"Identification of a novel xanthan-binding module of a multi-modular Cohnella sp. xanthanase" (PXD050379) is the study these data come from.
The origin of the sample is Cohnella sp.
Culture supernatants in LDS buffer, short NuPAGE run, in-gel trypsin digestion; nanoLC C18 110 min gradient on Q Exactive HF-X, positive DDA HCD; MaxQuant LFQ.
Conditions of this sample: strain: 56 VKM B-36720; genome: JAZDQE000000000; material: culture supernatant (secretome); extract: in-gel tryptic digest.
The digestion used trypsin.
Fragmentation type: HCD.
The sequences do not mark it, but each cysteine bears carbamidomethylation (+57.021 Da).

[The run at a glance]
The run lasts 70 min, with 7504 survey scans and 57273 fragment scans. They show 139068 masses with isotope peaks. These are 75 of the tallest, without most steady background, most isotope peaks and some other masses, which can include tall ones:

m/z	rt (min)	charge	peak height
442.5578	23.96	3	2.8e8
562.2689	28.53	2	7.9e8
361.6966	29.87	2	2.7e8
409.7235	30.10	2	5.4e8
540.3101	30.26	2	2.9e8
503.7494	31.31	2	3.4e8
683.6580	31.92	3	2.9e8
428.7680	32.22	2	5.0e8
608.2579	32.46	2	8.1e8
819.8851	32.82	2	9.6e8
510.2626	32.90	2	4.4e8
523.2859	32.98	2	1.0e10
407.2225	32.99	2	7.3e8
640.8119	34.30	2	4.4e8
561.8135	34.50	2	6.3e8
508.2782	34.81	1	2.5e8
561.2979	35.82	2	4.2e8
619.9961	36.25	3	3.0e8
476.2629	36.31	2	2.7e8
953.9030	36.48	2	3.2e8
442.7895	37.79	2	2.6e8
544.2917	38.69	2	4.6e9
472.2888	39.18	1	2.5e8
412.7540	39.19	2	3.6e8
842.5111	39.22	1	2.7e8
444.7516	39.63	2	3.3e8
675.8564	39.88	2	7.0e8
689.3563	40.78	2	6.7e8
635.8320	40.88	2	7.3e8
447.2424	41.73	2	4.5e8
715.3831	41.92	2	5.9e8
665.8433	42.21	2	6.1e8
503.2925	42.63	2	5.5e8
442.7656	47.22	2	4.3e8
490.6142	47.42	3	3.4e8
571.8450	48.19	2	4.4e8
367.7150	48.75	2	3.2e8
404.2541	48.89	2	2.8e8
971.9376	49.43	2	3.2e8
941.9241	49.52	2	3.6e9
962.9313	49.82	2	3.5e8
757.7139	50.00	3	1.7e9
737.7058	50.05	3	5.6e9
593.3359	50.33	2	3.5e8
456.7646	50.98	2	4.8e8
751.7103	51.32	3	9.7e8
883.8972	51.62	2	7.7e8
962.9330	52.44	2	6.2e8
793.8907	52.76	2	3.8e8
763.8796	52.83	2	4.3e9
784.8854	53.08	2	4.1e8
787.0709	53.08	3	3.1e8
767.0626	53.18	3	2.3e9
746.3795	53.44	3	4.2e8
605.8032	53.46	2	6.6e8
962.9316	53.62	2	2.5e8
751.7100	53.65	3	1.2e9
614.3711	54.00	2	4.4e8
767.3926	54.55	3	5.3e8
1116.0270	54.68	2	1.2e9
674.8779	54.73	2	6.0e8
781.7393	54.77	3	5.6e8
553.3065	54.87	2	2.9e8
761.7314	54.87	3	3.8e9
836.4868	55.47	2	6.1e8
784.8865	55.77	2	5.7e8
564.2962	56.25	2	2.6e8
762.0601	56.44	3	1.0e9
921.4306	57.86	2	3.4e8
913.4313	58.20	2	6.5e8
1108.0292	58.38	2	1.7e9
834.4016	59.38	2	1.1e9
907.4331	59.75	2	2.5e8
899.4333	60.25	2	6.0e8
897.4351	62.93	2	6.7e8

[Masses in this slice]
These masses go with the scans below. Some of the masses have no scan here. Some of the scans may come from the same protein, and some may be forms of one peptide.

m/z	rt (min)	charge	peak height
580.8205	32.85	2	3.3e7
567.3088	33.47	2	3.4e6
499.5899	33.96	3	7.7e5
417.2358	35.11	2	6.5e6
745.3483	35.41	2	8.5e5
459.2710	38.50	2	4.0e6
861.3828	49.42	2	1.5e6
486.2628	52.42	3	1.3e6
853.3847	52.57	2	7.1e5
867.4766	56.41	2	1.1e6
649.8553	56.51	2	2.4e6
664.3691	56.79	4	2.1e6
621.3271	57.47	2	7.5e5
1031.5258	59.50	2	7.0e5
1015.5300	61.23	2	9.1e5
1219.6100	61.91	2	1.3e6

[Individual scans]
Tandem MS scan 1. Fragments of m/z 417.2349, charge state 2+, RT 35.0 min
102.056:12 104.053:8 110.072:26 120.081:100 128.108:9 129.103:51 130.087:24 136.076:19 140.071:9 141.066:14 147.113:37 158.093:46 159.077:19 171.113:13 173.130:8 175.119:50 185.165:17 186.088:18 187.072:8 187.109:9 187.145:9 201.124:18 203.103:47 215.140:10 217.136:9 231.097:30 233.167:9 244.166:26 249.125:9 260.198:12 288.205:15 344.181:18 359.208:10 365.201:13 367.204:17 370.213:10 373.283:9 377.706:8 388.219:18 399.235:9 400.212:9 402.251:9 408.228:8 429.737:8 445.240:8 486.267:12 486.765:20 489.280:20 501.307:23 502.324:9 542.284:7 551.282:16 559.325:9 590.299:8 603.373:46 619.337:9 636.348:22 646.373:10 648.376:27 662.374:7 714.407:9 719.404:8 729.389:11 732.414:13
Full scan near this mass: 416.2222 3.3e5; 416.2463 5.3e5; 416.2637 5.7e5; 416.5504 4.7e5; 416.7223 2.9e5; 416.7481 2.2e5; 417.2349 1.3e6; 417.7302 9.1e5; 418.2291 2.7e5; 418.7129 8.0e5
Annotated peaks: 147.113 is y1, 244.166 is y2, 388.219 is y4, 501.307 is y5, 648.376 is y6, 719.404 is y7, 186.088 is b2, 590.299 is b6, 129.103 is y1-18, 130.087 is y1-17, 370.213 is y4-18, 158.093 is a2, 408.228 is precursor-18^2+, 120.081 is Imm-F
Leading candidate: NAFIGSPK - 0.90
From: NAD kinase (nadK, A0ABT6TBL4, Cohnella hashimotonis)

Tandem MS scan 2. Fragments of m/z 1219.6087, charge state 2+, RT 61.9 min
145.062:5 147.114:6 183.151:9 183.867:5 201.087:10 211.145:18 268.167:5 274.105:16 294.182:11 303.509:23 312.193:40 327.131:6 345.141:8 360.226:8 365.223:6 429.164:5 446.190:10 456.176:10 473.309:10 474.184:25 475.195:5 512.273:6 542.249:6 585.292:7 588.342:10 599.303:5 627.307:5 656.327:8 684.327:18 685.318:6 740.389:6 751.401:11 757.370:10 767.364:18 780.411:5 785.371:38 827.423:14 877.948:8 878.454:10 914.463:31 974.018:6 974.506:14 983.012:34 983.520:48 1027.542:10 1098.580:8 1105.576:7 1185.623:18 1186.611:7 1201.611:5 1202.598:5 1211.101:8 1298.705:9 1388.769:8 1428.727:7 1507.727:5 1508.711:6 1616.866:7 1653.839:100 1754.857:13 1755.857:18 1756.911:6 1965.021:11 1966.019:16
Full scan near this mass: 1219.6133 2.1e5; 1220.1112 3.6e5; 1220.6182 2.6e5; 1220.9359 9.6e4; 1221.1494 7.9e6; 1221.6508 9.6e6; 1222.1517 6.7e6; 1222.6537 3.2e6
Annotated peaks: none
Leading candidate: none found

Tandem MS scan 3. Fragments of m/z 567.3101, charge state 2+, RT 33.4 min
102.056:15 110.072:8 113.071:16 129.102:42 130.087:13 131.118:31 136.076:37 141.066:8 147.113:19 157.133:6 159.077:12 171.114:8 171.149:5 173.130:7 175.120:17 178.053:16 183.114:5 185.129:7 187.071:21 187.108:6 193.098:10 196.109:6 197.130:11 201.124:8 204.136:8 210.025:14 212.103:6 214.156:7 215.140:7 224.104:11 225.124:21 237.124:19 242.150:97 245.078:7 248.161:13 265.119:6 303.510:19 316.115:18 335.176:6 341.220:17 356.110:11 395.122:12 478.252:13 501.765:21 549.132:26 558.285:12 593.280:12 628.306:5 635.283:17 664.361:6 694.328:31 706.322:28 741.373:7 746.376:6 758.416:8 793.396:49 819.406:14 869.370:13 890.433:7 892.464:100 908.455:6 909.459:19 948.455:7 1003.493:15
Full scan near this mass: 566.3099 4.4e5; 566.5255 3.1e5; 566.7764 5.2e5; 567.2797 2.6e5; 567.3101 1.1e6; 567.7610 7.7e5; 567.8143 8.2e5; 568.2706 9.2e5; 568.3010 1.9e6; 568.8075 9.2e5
Annotated peaks: 147.113 is y1, 248.161 is y2, 478.252 is y4, 593.280 is y5, 694.328 is y6, 793.396 is y7, 892.464 is y8, 242.150 is b2, 341.220 is b3, 129.102 is y1-18, 130.087 is y1-17, 1003.493 is y9-17, 501.765 is y9-18^2+, 225.124 is b2-17, 214.156 is a2, 173.130 is internal VT-28, 183.114 is internal VT-18, 201.124 is internal VT, 102.056 is Imm-E
Leading candidate: IQVVTDTETK - 0.99
From: NAD kinase (nadK, A0ABT6TBL4, Cohnella hashimotonis)

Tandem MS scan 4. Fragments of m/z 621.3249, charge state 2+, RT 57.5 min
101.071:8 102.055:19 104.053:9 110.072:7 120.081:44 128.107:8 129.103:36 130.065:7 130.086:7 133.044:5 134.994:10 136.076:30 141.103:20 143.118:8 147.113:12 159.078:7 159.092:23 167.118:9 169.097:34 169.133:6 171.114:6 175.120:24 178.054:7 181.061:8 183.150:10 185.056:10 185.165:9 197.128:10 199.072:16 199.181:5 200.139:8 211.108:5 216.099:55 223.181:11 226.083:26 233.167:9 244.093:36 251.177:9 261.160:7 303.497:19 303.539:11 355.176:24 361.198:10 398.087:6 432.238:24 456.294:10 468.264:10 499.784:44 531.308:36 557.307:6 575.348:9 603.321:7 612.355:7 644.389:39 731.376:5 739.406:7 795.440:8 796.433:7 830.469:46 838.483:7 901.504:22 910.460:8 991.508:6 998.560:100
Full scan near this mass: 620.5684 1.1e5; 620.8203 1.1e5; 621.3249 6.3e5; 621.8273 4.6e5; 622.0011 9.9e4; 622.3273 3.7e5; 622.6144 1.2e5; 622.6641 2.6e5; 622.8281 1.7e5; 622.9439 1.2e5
Annotated peaks: 175.120 is y1, 361.198 is y2, 432.238 is y3, 531.308 is y4, 644.389 is y5, 830.469 is y6, 901.504 is y7, 998.560 is y8, 499.784 is y8^2+, 244.093 is b2, 226.083 is b2-18, 216.099 is a2, 141.103 is internal PA-28, 143.118 is internal VA-28, 169.097 is internal PA, 171.114 is internal VA, 355.176 is internal PAW, 468.264 is internal PAWL, 102.055 is Imm-E, 159.092 is Imm-W
Leading candidate: NEPAWLVAWR - 0.99
From: Fe-S cluster assembly protein SufD (sufD, A0ABT6TEN9, Cohnella hashimotonis)

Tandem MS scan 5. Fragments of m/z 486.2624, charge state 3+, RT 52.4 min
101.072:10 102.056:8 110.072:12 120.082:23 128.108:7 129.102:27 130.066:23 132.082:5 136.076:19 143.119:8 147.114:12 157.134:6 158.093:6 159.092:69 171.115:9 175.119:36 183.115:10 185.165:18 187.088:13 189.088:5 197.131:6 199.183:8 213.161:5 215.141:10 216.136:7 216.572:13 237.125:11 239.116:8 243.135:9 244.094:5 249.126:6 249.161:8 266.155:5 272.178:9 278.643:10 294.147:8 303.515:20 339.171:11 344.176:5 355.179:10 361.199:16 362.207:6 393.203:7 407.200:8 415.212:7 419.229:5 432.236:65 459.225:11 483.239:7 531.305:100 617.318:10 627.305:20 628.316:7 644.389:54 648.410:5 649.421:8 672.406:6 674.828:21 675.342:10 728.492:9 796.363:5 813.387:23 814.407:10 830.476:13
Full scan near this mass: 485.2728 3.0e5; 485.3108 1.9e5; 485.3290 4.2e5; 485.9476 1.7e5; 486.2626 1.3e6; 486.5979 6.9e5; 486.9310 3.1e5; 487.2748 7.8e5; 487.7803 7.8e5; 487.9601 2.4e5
Against scan 4, this peptide measures about 215.13 Da heavier. Shared peaks include scan 4's y1, y2, y3, y4, y5 and y6. Shifted by that mass: scan 4's b2 to 459.225 (b4 here).
Annotated peaks: 175.119 is y1, 361.199 is y2, 432.236 is y3, 531.305 is y4, 266.155 is y4^2+, 644.389 is y5, 830.476 is y6, 216.136 is b2, 459.225 is b4, 278.643 is b5^2+, 627.305 is b6, 813.387 is b7, 407.200 is b7^2+, 158.093 is y1-17, 344.176 is y2-17, 415.212 is y3-17, 796.363 is b7-17, 143.119 is internal VA-28, 171.115 is internal VA, 185.165 is internal LV-28, 213.161 is internal LV, 244.094 is internal NE, 355.179 is internal PAW, 102.056 is Imm-E, 159.092 is Imm-W
Leading candidate: SKNEPAWLVAWR - 0.98
From: Fe-S cluster assembly protein SufD (sufD, A0ABT6TEN9, Cohnella hashimotonis)

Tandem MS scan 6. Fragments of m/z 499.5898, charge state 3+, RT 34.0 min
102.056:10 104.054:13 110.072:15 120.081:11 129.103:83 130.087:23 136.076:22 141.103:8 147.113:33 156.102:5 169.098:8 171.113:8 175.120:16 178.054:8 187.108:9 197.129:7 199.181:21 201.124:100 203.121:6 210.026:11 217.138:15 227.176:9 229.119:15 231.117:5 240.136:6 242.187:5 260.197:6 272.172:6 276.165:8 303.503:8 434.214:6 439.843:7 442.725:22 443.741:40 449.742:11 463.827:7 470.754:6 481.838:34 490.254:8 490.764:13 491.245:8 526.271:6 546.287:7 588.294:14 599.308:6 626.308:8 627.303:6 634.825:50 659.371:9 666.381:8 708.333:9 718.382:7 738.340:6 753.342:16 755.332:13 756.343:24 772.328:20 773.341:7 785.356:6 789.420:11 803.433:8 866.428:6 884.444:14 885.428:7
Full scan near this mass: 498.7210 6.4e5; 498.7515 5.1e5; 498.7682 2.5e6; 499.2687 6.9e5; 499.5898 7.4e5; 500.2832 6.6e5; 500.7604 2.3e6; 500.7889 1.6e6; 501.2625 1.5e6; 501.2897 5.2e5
Annotated peaks: 147.113 is y1, 260.197 is y2, 666.381 is y6, 470.754 is y8^2+, 599.308 is y10^2+, 634.825 is y11^2+, 229.119 is b2, 129.103 is y1-18, 130.087 is y1-17, 242.187 is y2-18, 526.271 is y9-17^2+, 626.308 is y11-17^2+, 201.124 is a2, 102.056 is Imm-E, 110.072 is Imm-H, 120.081 is Imm-F
Leading candidate: DIAEQHHGTTFLK - 0.95
From: HDIG domain-containing protein (KB449_16700, A0ABT6TIE9, Cohnella hashimotonis)

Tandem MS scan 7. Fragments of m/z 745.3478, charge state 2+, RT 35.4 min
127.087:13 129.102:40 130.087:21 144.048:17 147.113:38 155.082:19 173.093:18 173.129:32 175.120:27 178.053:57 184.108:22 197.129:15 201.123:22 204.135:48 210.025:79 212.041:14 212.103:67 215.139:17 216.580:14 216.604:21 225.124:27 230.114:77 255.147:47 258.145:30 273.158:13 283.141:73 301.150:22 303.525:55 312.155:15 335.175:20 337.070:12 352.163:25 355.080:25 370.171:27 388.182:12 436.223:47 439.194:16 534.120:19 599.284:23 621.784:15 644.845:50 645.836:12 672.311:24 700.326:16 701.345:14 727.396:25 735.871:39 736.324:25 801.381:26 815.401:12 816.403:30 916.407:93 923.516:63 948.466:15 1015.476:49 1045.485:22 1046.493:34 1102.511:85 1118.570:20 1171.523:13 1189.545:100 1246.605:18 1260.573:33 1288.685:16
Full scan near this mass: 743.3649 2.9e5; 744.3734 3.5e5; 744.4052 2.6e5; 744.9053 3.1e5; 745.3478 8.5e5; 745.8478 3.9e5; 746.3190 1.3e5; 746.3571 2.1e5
Annotated peaks: none
Leading candidate: no confident match

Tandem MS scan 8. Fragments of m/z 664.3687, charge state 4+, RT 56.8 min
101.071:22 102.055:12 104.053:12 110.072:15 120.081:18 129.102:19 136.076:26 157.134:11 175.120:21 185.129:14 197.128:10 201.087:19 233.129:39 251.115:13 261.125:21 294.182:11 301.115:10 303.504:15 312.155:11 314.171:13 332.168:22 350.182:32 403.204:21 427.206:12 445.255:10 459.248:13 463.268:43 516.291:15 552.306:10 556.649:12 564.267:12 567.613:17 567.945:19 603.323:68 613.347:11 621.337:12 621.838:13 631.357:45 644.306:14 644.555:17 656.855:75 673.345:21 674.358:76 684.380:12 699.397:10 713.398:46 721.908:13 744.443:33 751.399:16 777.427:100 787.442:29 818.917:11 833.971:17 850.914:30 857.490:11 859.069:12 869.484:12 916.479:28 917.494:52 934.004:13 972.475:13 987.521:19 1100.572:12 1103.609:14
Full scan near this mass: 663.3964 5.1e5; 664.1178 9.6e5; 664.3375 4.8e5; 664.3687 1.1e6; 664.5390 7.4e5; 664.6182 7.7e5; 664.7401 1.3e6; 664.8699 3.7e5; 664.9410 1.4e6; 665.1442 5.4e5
Annotated peaks: 175.120 is y1, 403.204 is y3, 516.291 is y4, 603.323 is y5, 674.358 is y6, 787.442 is y7, 916.479 is y8, 987.521 is y9, 621.337 is b12^2+, 656.855 is b13^2+, 713.398 is b14^2+, 777.427 is b15^2+, 833.971 is b16^2+, 869.484 is b17^2+, 934.004 is b18^2+, 684.380 is b20^3+, 157.134 is internal AI-28, 185.129 is internal AI, 201.087 is internal EA, 314.171 is internal LEA, 101.071 is Imm-Q, 102.055 is Imm-E, 110.072 is Imm-H, 621.838 is b12^2+ iso1
Leading candidate: SVHGAILHPSLEALQIAELASINNR at M+1 - 0.99
From: NAD kinase (nadK, A0ABT6TBL4, Cohnella hashimotonis)

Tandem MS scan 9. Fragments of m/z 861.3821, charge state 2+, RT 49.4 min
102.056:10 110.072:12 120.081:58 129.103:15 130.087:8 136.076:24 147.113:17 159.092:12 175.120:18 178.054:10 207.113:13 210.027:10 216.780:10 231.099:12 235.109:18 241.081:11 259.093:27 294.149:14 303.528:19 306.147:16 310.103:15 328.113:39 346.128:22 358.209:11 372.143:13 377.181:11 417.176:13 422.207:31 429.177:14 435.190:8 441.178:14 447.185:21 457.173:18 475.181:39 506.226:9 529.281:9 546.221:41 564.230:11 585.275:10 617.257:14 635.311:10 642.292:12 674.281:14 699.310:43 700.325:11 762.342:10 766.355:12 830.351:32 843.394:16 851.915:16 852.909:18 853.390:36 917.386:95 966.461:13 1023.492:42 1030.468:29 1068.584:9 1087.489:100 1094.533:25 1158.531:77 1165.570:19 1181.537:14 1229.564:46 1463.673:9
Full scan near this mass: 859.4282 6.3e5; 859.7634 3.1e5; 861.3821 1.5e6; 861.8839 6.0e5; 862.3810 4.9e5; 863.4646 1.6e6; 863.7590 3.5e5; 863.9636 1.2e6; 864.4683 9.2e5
Annotated peaks: 147.113 is y1, 294.149 is y2, 422.207 is y4, 585.275 is y5, 642.292 is y6, 699.310 is y7, 830.351 is y8, 917.386 is y9, 1030.468 is y10, 1087.489 is y11, 1158.531 is y12, 1229.564 is y13, 1463.673 is y15, 259.093 is b2, 346.128 is b3, 564.230 is b5, 129.103 is y1-18, 130.087 is y1-17, 358.209 is y4-64, 635.311 is y7-64, 766.355 is y8-64, 853.390 is y9-64, 1023.492 is y11-64, 1094.533 is y12-64, 1165.570 is y13-64, 241.081 is b2-18, 328.113 is b3-18, 475.181 is b4-18, 546.221 is b5-18, 617.257 is b6-18, 674.281 is b7-18, 102.056 is a1, 231.099 is a2, 207.113 is internal SF-28, 235.109 is internal SF, 306.147 is internal SFA, 377.181 is internal SFAA, 435.190 is internal D(+14.02)SFA, 120.081 is Imm-F, 136.076 is Imm-Y
Leading candidate: ED(+14.02)SFAAGLSMGGYGAM(+15.99)K - 0.55; E(+14.02)DSFAAGLSMGGYGAM(+15.99)K - 0.30
Localization is not certain.
From: Alpha/beta hydrolase family protein (KB449_20020, A0ABT6TLY1, Cohnella hashimotonis)

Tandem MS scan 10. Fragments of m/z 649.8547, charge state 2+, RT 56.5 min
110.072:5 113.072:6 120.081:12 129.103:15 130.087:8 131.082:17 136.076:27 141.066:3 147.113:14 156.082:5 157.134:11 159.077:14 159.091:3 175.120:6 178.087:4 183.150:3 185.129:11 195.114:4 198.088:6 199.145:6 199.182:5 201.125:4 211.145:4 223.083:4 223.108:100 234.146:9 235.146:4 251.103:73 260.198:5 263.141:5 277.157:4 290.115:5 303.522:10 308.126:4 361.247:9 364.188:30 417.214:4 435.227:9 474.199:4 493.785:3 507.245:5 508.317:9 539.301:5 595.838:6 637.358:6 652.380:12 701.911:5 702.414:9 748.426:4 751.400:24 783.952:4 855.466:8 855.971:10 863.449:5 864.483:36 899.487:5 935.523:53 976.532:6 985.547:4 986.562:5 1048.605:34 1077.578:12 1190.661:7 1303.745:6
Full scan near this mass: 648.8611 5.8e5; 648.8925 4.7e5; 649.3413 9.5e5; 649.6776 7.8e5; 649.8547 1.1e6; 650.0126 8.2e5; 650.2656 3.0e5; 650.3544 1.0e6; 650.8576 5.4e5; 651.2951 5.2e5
Annotated peaks: 147.113 is y1, 260.198 is y2, 361.247 is y3, 508.317 is y4, 637.358 is y5, 751.400 is y6, 864.483 is y7, 935.523 is y8, 1048.605 is y9, 251.103 is b2, 364.188 is b3, 435.227 is b4, 129.103 is y1-18, 130.087 is y1-17, 417.214 is b4-18, 223.108 is a2, 157.134 is internal LA-28, 185.129 is internal LA, 277.157 is internal YL, 120.081 is Imm-F, 136.076 is Imm-Y
Leading candidate: SYLALNEFTLK - 0.99
From: NAD kinase (nadK, A0ABT6TBL4, Cohnella hashimotonis)

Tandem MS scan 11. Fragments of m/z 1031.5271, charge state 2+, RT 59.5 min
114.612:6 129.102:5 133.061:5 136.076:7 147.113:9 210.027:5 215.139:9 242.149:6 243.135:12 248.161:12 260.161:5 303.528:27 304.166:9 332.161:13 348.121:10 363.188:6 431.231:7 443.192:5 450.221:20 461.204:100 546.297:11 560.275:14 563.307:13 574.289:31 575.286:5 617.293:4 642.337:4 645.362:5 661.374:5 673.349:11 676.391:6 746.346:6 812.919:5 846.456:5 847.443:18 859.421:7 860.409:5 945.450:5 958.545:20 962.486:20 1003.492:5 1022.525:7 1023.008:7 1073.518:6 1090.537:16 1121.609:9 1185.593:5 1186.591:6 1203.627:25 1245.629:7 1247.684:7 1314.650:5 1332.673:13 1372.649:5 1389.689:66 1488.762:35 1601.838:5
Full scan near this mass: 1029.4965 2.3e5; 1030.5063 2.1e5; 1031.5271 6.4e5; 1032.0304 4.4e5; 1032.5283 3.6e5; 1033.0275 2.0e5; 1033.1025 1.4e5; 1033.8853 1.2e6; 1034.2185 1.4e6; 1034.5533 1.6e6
Annotated peaks: 147.113 is y1, 248.161 is y2, 363.188 is y3, 450.221 is y4, 563.307 is y5, 676.391 is y6, 847.443 is y8, 962.486 is y9, 1090.537 is y10, 1203.627 is y11, 1332.673 is y12, 1389.689 is y13, 1488.762 is y14, 1601.838 is y15, 243.135 is b2, 461.204 is b3, 574.289 is b4, 673.349 is b5, 859.421 is b7, 129.102 is y1-18, 945.450 is y9-17, 1073.518 is y10-17, 1186.591 is y11-17, 1314.650 is y12-18, 1372.649 is y13-17, 443.192 is b3-18, 215.139 is a2, 546.297 is a4, 645.362 is a5, 1022.525 is precursor-18^2+, 1023.008 is precursor-17^2+, 242.149 is internal LQ, 304.166 is internal W(+31.99)I-28, 332.161 is internal W(+31.99)I, 348.121 is internal EW(+31.99), 431.231 is internal W(+31.99)IV, 560.275 is internal EW(+31.99)IV
Leading candidate: IEW(+31.99)IVGELQDGNILSDTK - 0.90
From: Fe-S cluster assembly protein SufD (sufD, A0ABT6TEN9, Cohnella hashimotonis)

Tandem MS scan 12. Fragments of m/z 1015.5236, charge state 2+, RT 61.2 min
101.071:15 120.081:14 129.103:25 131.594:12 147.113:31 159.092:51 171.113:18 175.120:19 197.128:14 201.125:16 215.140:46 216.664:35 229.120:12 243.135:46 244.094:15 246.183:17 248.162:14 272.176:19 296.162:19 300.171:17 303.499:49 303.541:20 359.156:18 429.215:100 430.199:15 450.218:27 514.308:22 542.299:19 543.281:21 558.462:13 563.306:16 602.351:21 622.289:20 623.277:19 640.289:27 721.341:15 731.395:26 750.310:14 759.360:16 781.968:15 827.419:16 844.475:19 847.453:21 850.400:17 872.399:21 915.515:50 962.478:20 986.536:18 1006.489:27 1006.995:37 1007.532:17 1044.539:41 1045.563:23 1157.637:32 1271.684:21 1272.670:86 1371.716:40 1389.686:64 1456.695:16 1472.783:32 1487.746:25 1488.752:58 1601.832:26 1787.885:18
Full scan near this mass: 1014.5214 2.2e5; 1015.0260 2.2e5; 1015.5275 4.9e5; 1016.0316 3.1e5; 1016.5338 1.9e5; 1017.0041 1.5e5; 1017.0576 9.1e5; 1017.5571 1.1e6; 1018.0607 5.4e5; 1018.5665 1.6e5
Against scan 11, the neutral mass is about 32.01 Da lighter. Shared peaks include scan 11's y2, y4, y5, y8, y9, y13, y14 and y15. Shifted by that mass: scan 11's b7 to 827.419.
Annotated peaks: 147.113 is y1, 248.162 is y2, 450.218 is y4, 563.306 is y5, 847.453 is y8, 962.478 is y9, 1389.686 is y13, 1488.752 is y14, 1601.832 is y15, 1787.885 is y16, 243.135 is b2, 429.215 is b3, 542.299 is b4, 827.419 is b7, 129.103 is y1-18, 215.140 is a2, 1006.995 is precursor-17^2+, 101.071 is Imm-Q, 159.092 is Imm-W
Leading candidate: IEWIVGELQDGNILSDTK - 0.90
From: Fe-S cluster assembly protein SufD (sufD, A0ABT6TEN9, Cohnella hashimotonis)

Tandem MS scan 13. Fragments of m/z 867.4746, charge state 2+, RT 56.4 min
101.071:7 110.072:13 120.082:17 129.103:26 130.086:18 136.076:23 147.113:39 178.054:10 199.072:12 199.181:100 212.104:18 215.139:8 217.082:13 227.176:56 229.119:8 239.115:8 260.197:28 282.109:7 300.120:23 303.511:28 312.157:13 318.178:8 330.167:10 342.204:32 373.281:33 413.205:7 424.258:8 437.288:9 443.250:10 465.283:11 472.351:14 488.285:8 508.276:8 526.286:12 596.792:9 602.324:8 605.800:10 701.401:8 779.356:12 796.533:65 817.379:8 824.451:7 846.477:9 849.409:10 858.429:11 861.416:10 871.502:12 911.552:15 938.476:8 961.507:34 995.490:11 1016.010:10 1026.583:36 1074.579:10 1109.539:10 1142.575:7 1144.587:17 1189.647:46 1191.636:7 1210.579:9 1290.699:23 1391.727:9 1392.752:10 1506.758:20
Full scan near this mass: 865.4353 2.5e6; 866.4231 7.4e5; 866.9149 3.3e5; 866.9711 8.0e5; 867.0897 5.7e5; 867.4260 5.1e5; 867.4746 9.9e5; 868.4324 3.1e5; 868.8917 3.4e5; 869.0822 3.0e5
Annotated peaks: 147.113 is y1, 260.197 is y2, 373.281 is y3, 472.351 is y4, 796.533 is y7, 911.552 is y8, 1026.583 is y9, 1189.647 is y10, 1290.699 is y11, 1391.727 is y12, 1506.758 is y13, 227.176 is b2, 342.204 is b3, 443.250 is b4, 129.103 is y1-18, 130.086 is y1-17, 526.286 is b5-18, 199.181 is a2, 199.072 is internal DT-18, 212.104 is internal PN, 217.082 is internal DT, 229.119 is internal LD, 312.157 is internal LDT-18, 330.167 is internal LDT, 424.258 is internal PNLV, 136.076 is Imm-Y
Leading candidate: LLDTTYDDPNLVLIK at M+1 - 0.99
From: Pyridoxamine 5'-phosphate oxidase family protein (KB449_33390, A0ABT6TU90, Cohnella hashimotonis)

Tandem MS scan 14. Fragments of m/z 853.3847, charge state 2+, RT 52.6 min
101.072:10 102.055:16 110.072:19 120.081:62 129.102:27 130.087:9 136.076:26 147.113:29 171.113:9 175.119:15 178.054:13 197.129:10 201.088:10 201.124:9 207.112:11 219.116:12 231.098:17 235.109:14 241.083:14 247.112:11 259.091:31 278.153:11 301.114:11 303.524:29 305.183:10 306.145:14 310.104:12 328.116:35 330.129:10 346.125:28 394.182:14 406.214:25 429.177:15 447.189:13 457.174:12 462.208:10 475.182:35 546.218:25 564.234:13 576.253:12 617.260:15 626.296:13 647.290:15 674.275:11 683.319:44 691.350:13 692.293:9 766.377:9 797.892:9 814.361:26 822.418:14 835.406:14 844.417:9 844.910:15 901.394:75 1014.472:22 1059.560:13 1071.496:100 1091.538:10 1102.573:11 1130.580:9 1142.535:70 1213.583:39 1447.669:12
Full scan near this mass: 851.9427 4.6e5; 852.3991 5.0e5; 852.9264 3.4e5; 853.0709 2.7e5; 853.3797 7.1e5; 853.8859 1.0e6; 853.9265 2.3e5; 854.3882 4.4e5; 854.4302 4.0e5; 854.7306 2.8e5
Annotated peaks: 147.113 is y1, 278.153 is y2, 406.214 is y4, 626.296 is y6, 683.319 is y7, 814.361 is y8, 901.394 is y9, 1014.472 is y10, 1071.496 is y11, 1142.535 is y12, 1213.583 is y13, 1447.669 is y15, 259.091 is b2, 346.125 is b3, 564.234 is b5, 692.293 is b7, 129.102 is y1-18, 130.087 is y1-17, 241.083 is b2-18, 328.116 is b3-18, 475.182 is b4-18, 546.218 is b5-18, 617.260 is b6-18, 674.275 is b7-18, 102.055 is a1, 231.098 is a2, 171.113 is internal GL, 201.124 is internal LS, 207.112 is internal SF-28, 235.109 is internal SF, 306.145 is internal SFA, 120.081 is Imm-F, 136.076 is Imm-Y
Leading candidate: ED(+14.02)SFAAGLSMGGYGAMK - 0.55; E(+14.02)DSFAAGLSMGGYGAMK - 0.30
Localization is not certain.
From: Alpha/beta hydrolase family protein (KB449_20020, A0ABT6TLY1, Cohnella hashimotonis)

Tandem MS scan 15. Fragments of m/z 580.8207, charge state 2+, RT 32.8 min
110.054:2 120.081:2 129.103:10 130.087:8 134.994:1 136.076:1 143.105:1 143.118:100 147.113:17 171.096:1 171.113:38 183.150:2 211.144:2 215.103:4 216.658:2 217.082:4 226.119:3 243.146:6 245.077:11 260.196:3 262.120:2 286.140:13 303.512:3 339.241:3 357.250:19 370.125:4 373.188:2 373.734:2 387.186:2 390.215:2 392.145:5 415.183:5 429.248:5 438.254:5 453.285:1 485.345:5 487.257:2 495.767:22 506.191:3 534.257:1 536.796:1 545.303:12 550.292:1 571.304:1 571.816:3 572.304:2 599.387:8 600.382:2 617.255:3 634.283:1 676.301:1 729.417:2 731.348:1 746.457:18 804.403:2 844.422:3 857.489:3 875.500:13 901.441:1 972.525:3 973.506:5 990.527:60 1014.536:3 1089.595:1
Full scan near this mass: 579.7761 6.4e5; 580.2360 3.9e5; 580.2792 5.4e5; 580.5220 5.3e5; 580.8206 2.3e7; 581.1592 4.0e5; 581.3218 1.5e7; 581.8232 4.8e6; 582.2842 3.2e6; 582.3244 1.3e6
Annotated peaks: none
Leading candidate: not identified

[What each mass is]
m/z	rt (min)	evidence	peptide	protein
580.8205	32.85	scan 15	unlabelled	-
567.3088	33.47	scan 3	IQVVTDTETK	nadK
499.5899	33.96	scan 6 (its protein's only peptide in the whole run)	DIAEQHHGTTFLK	HDIG domain-containing protein (A0ABT6TIE9) (rests on one peptide)
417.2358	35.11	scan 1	NAFIGSPK	nadK
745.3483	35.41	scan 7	unlabelled	-
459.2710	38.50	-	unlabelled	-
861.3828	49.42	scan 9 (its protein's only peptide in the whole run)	ED(+14.02)SFAAGLSMGGYGAM(+15.99)K (site uncertain)	Alpha/beta hydrolase family protein (A0ABT6TLY1) (rests on one peptide)
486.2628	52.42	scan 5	SKNEPAWLVAWR	sufD
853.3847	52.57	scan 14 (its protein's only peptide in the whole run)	ED(+14.02)SFAAGLSMGGYGAMK (site uncertain)	Alpha/beta hydrolase family protein (A0ABT6TLY1) (rests on one peptide)
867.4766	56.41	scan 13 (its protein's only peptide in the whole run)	LLDTTYDDPNLVLIK at M+1	Pyridoxamine 5'-phosphate oxidase family protein (A0ABT6TU90) (rests on one peptide)
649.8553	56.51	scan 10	SYLALNEFTLK	nadK
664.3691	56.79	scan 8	SVHGAILHPSLEALQIAELASINNR at M+1	nadK
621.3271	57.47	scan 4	NEPAWLVAWR	sufD
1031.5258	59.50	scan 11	IEW(+31.99)IVGELQDGNILSDTK	sufD
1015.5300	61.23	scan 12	IEWIVGELQDGNILSDTK	sufD
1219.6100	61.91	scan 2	unlabelled	-

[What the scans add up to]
- Scans 1, 3, 8 and 10: 4 peptides of NAD kinase (nadK, A0ABT6TBL4, Cohnella hashimotonis). These scans cover residues 105-125, 164-188 and 257-264 of its 291 residues.
- Scans 4, 5, 11 and 12: 3 peptides of Fe-S cluster assembly protein SufD (sufD, A0ABT6TEN9, Cohnella hashimotonis). These scans cover residues 19-30 and 254-271 of its 432 residues.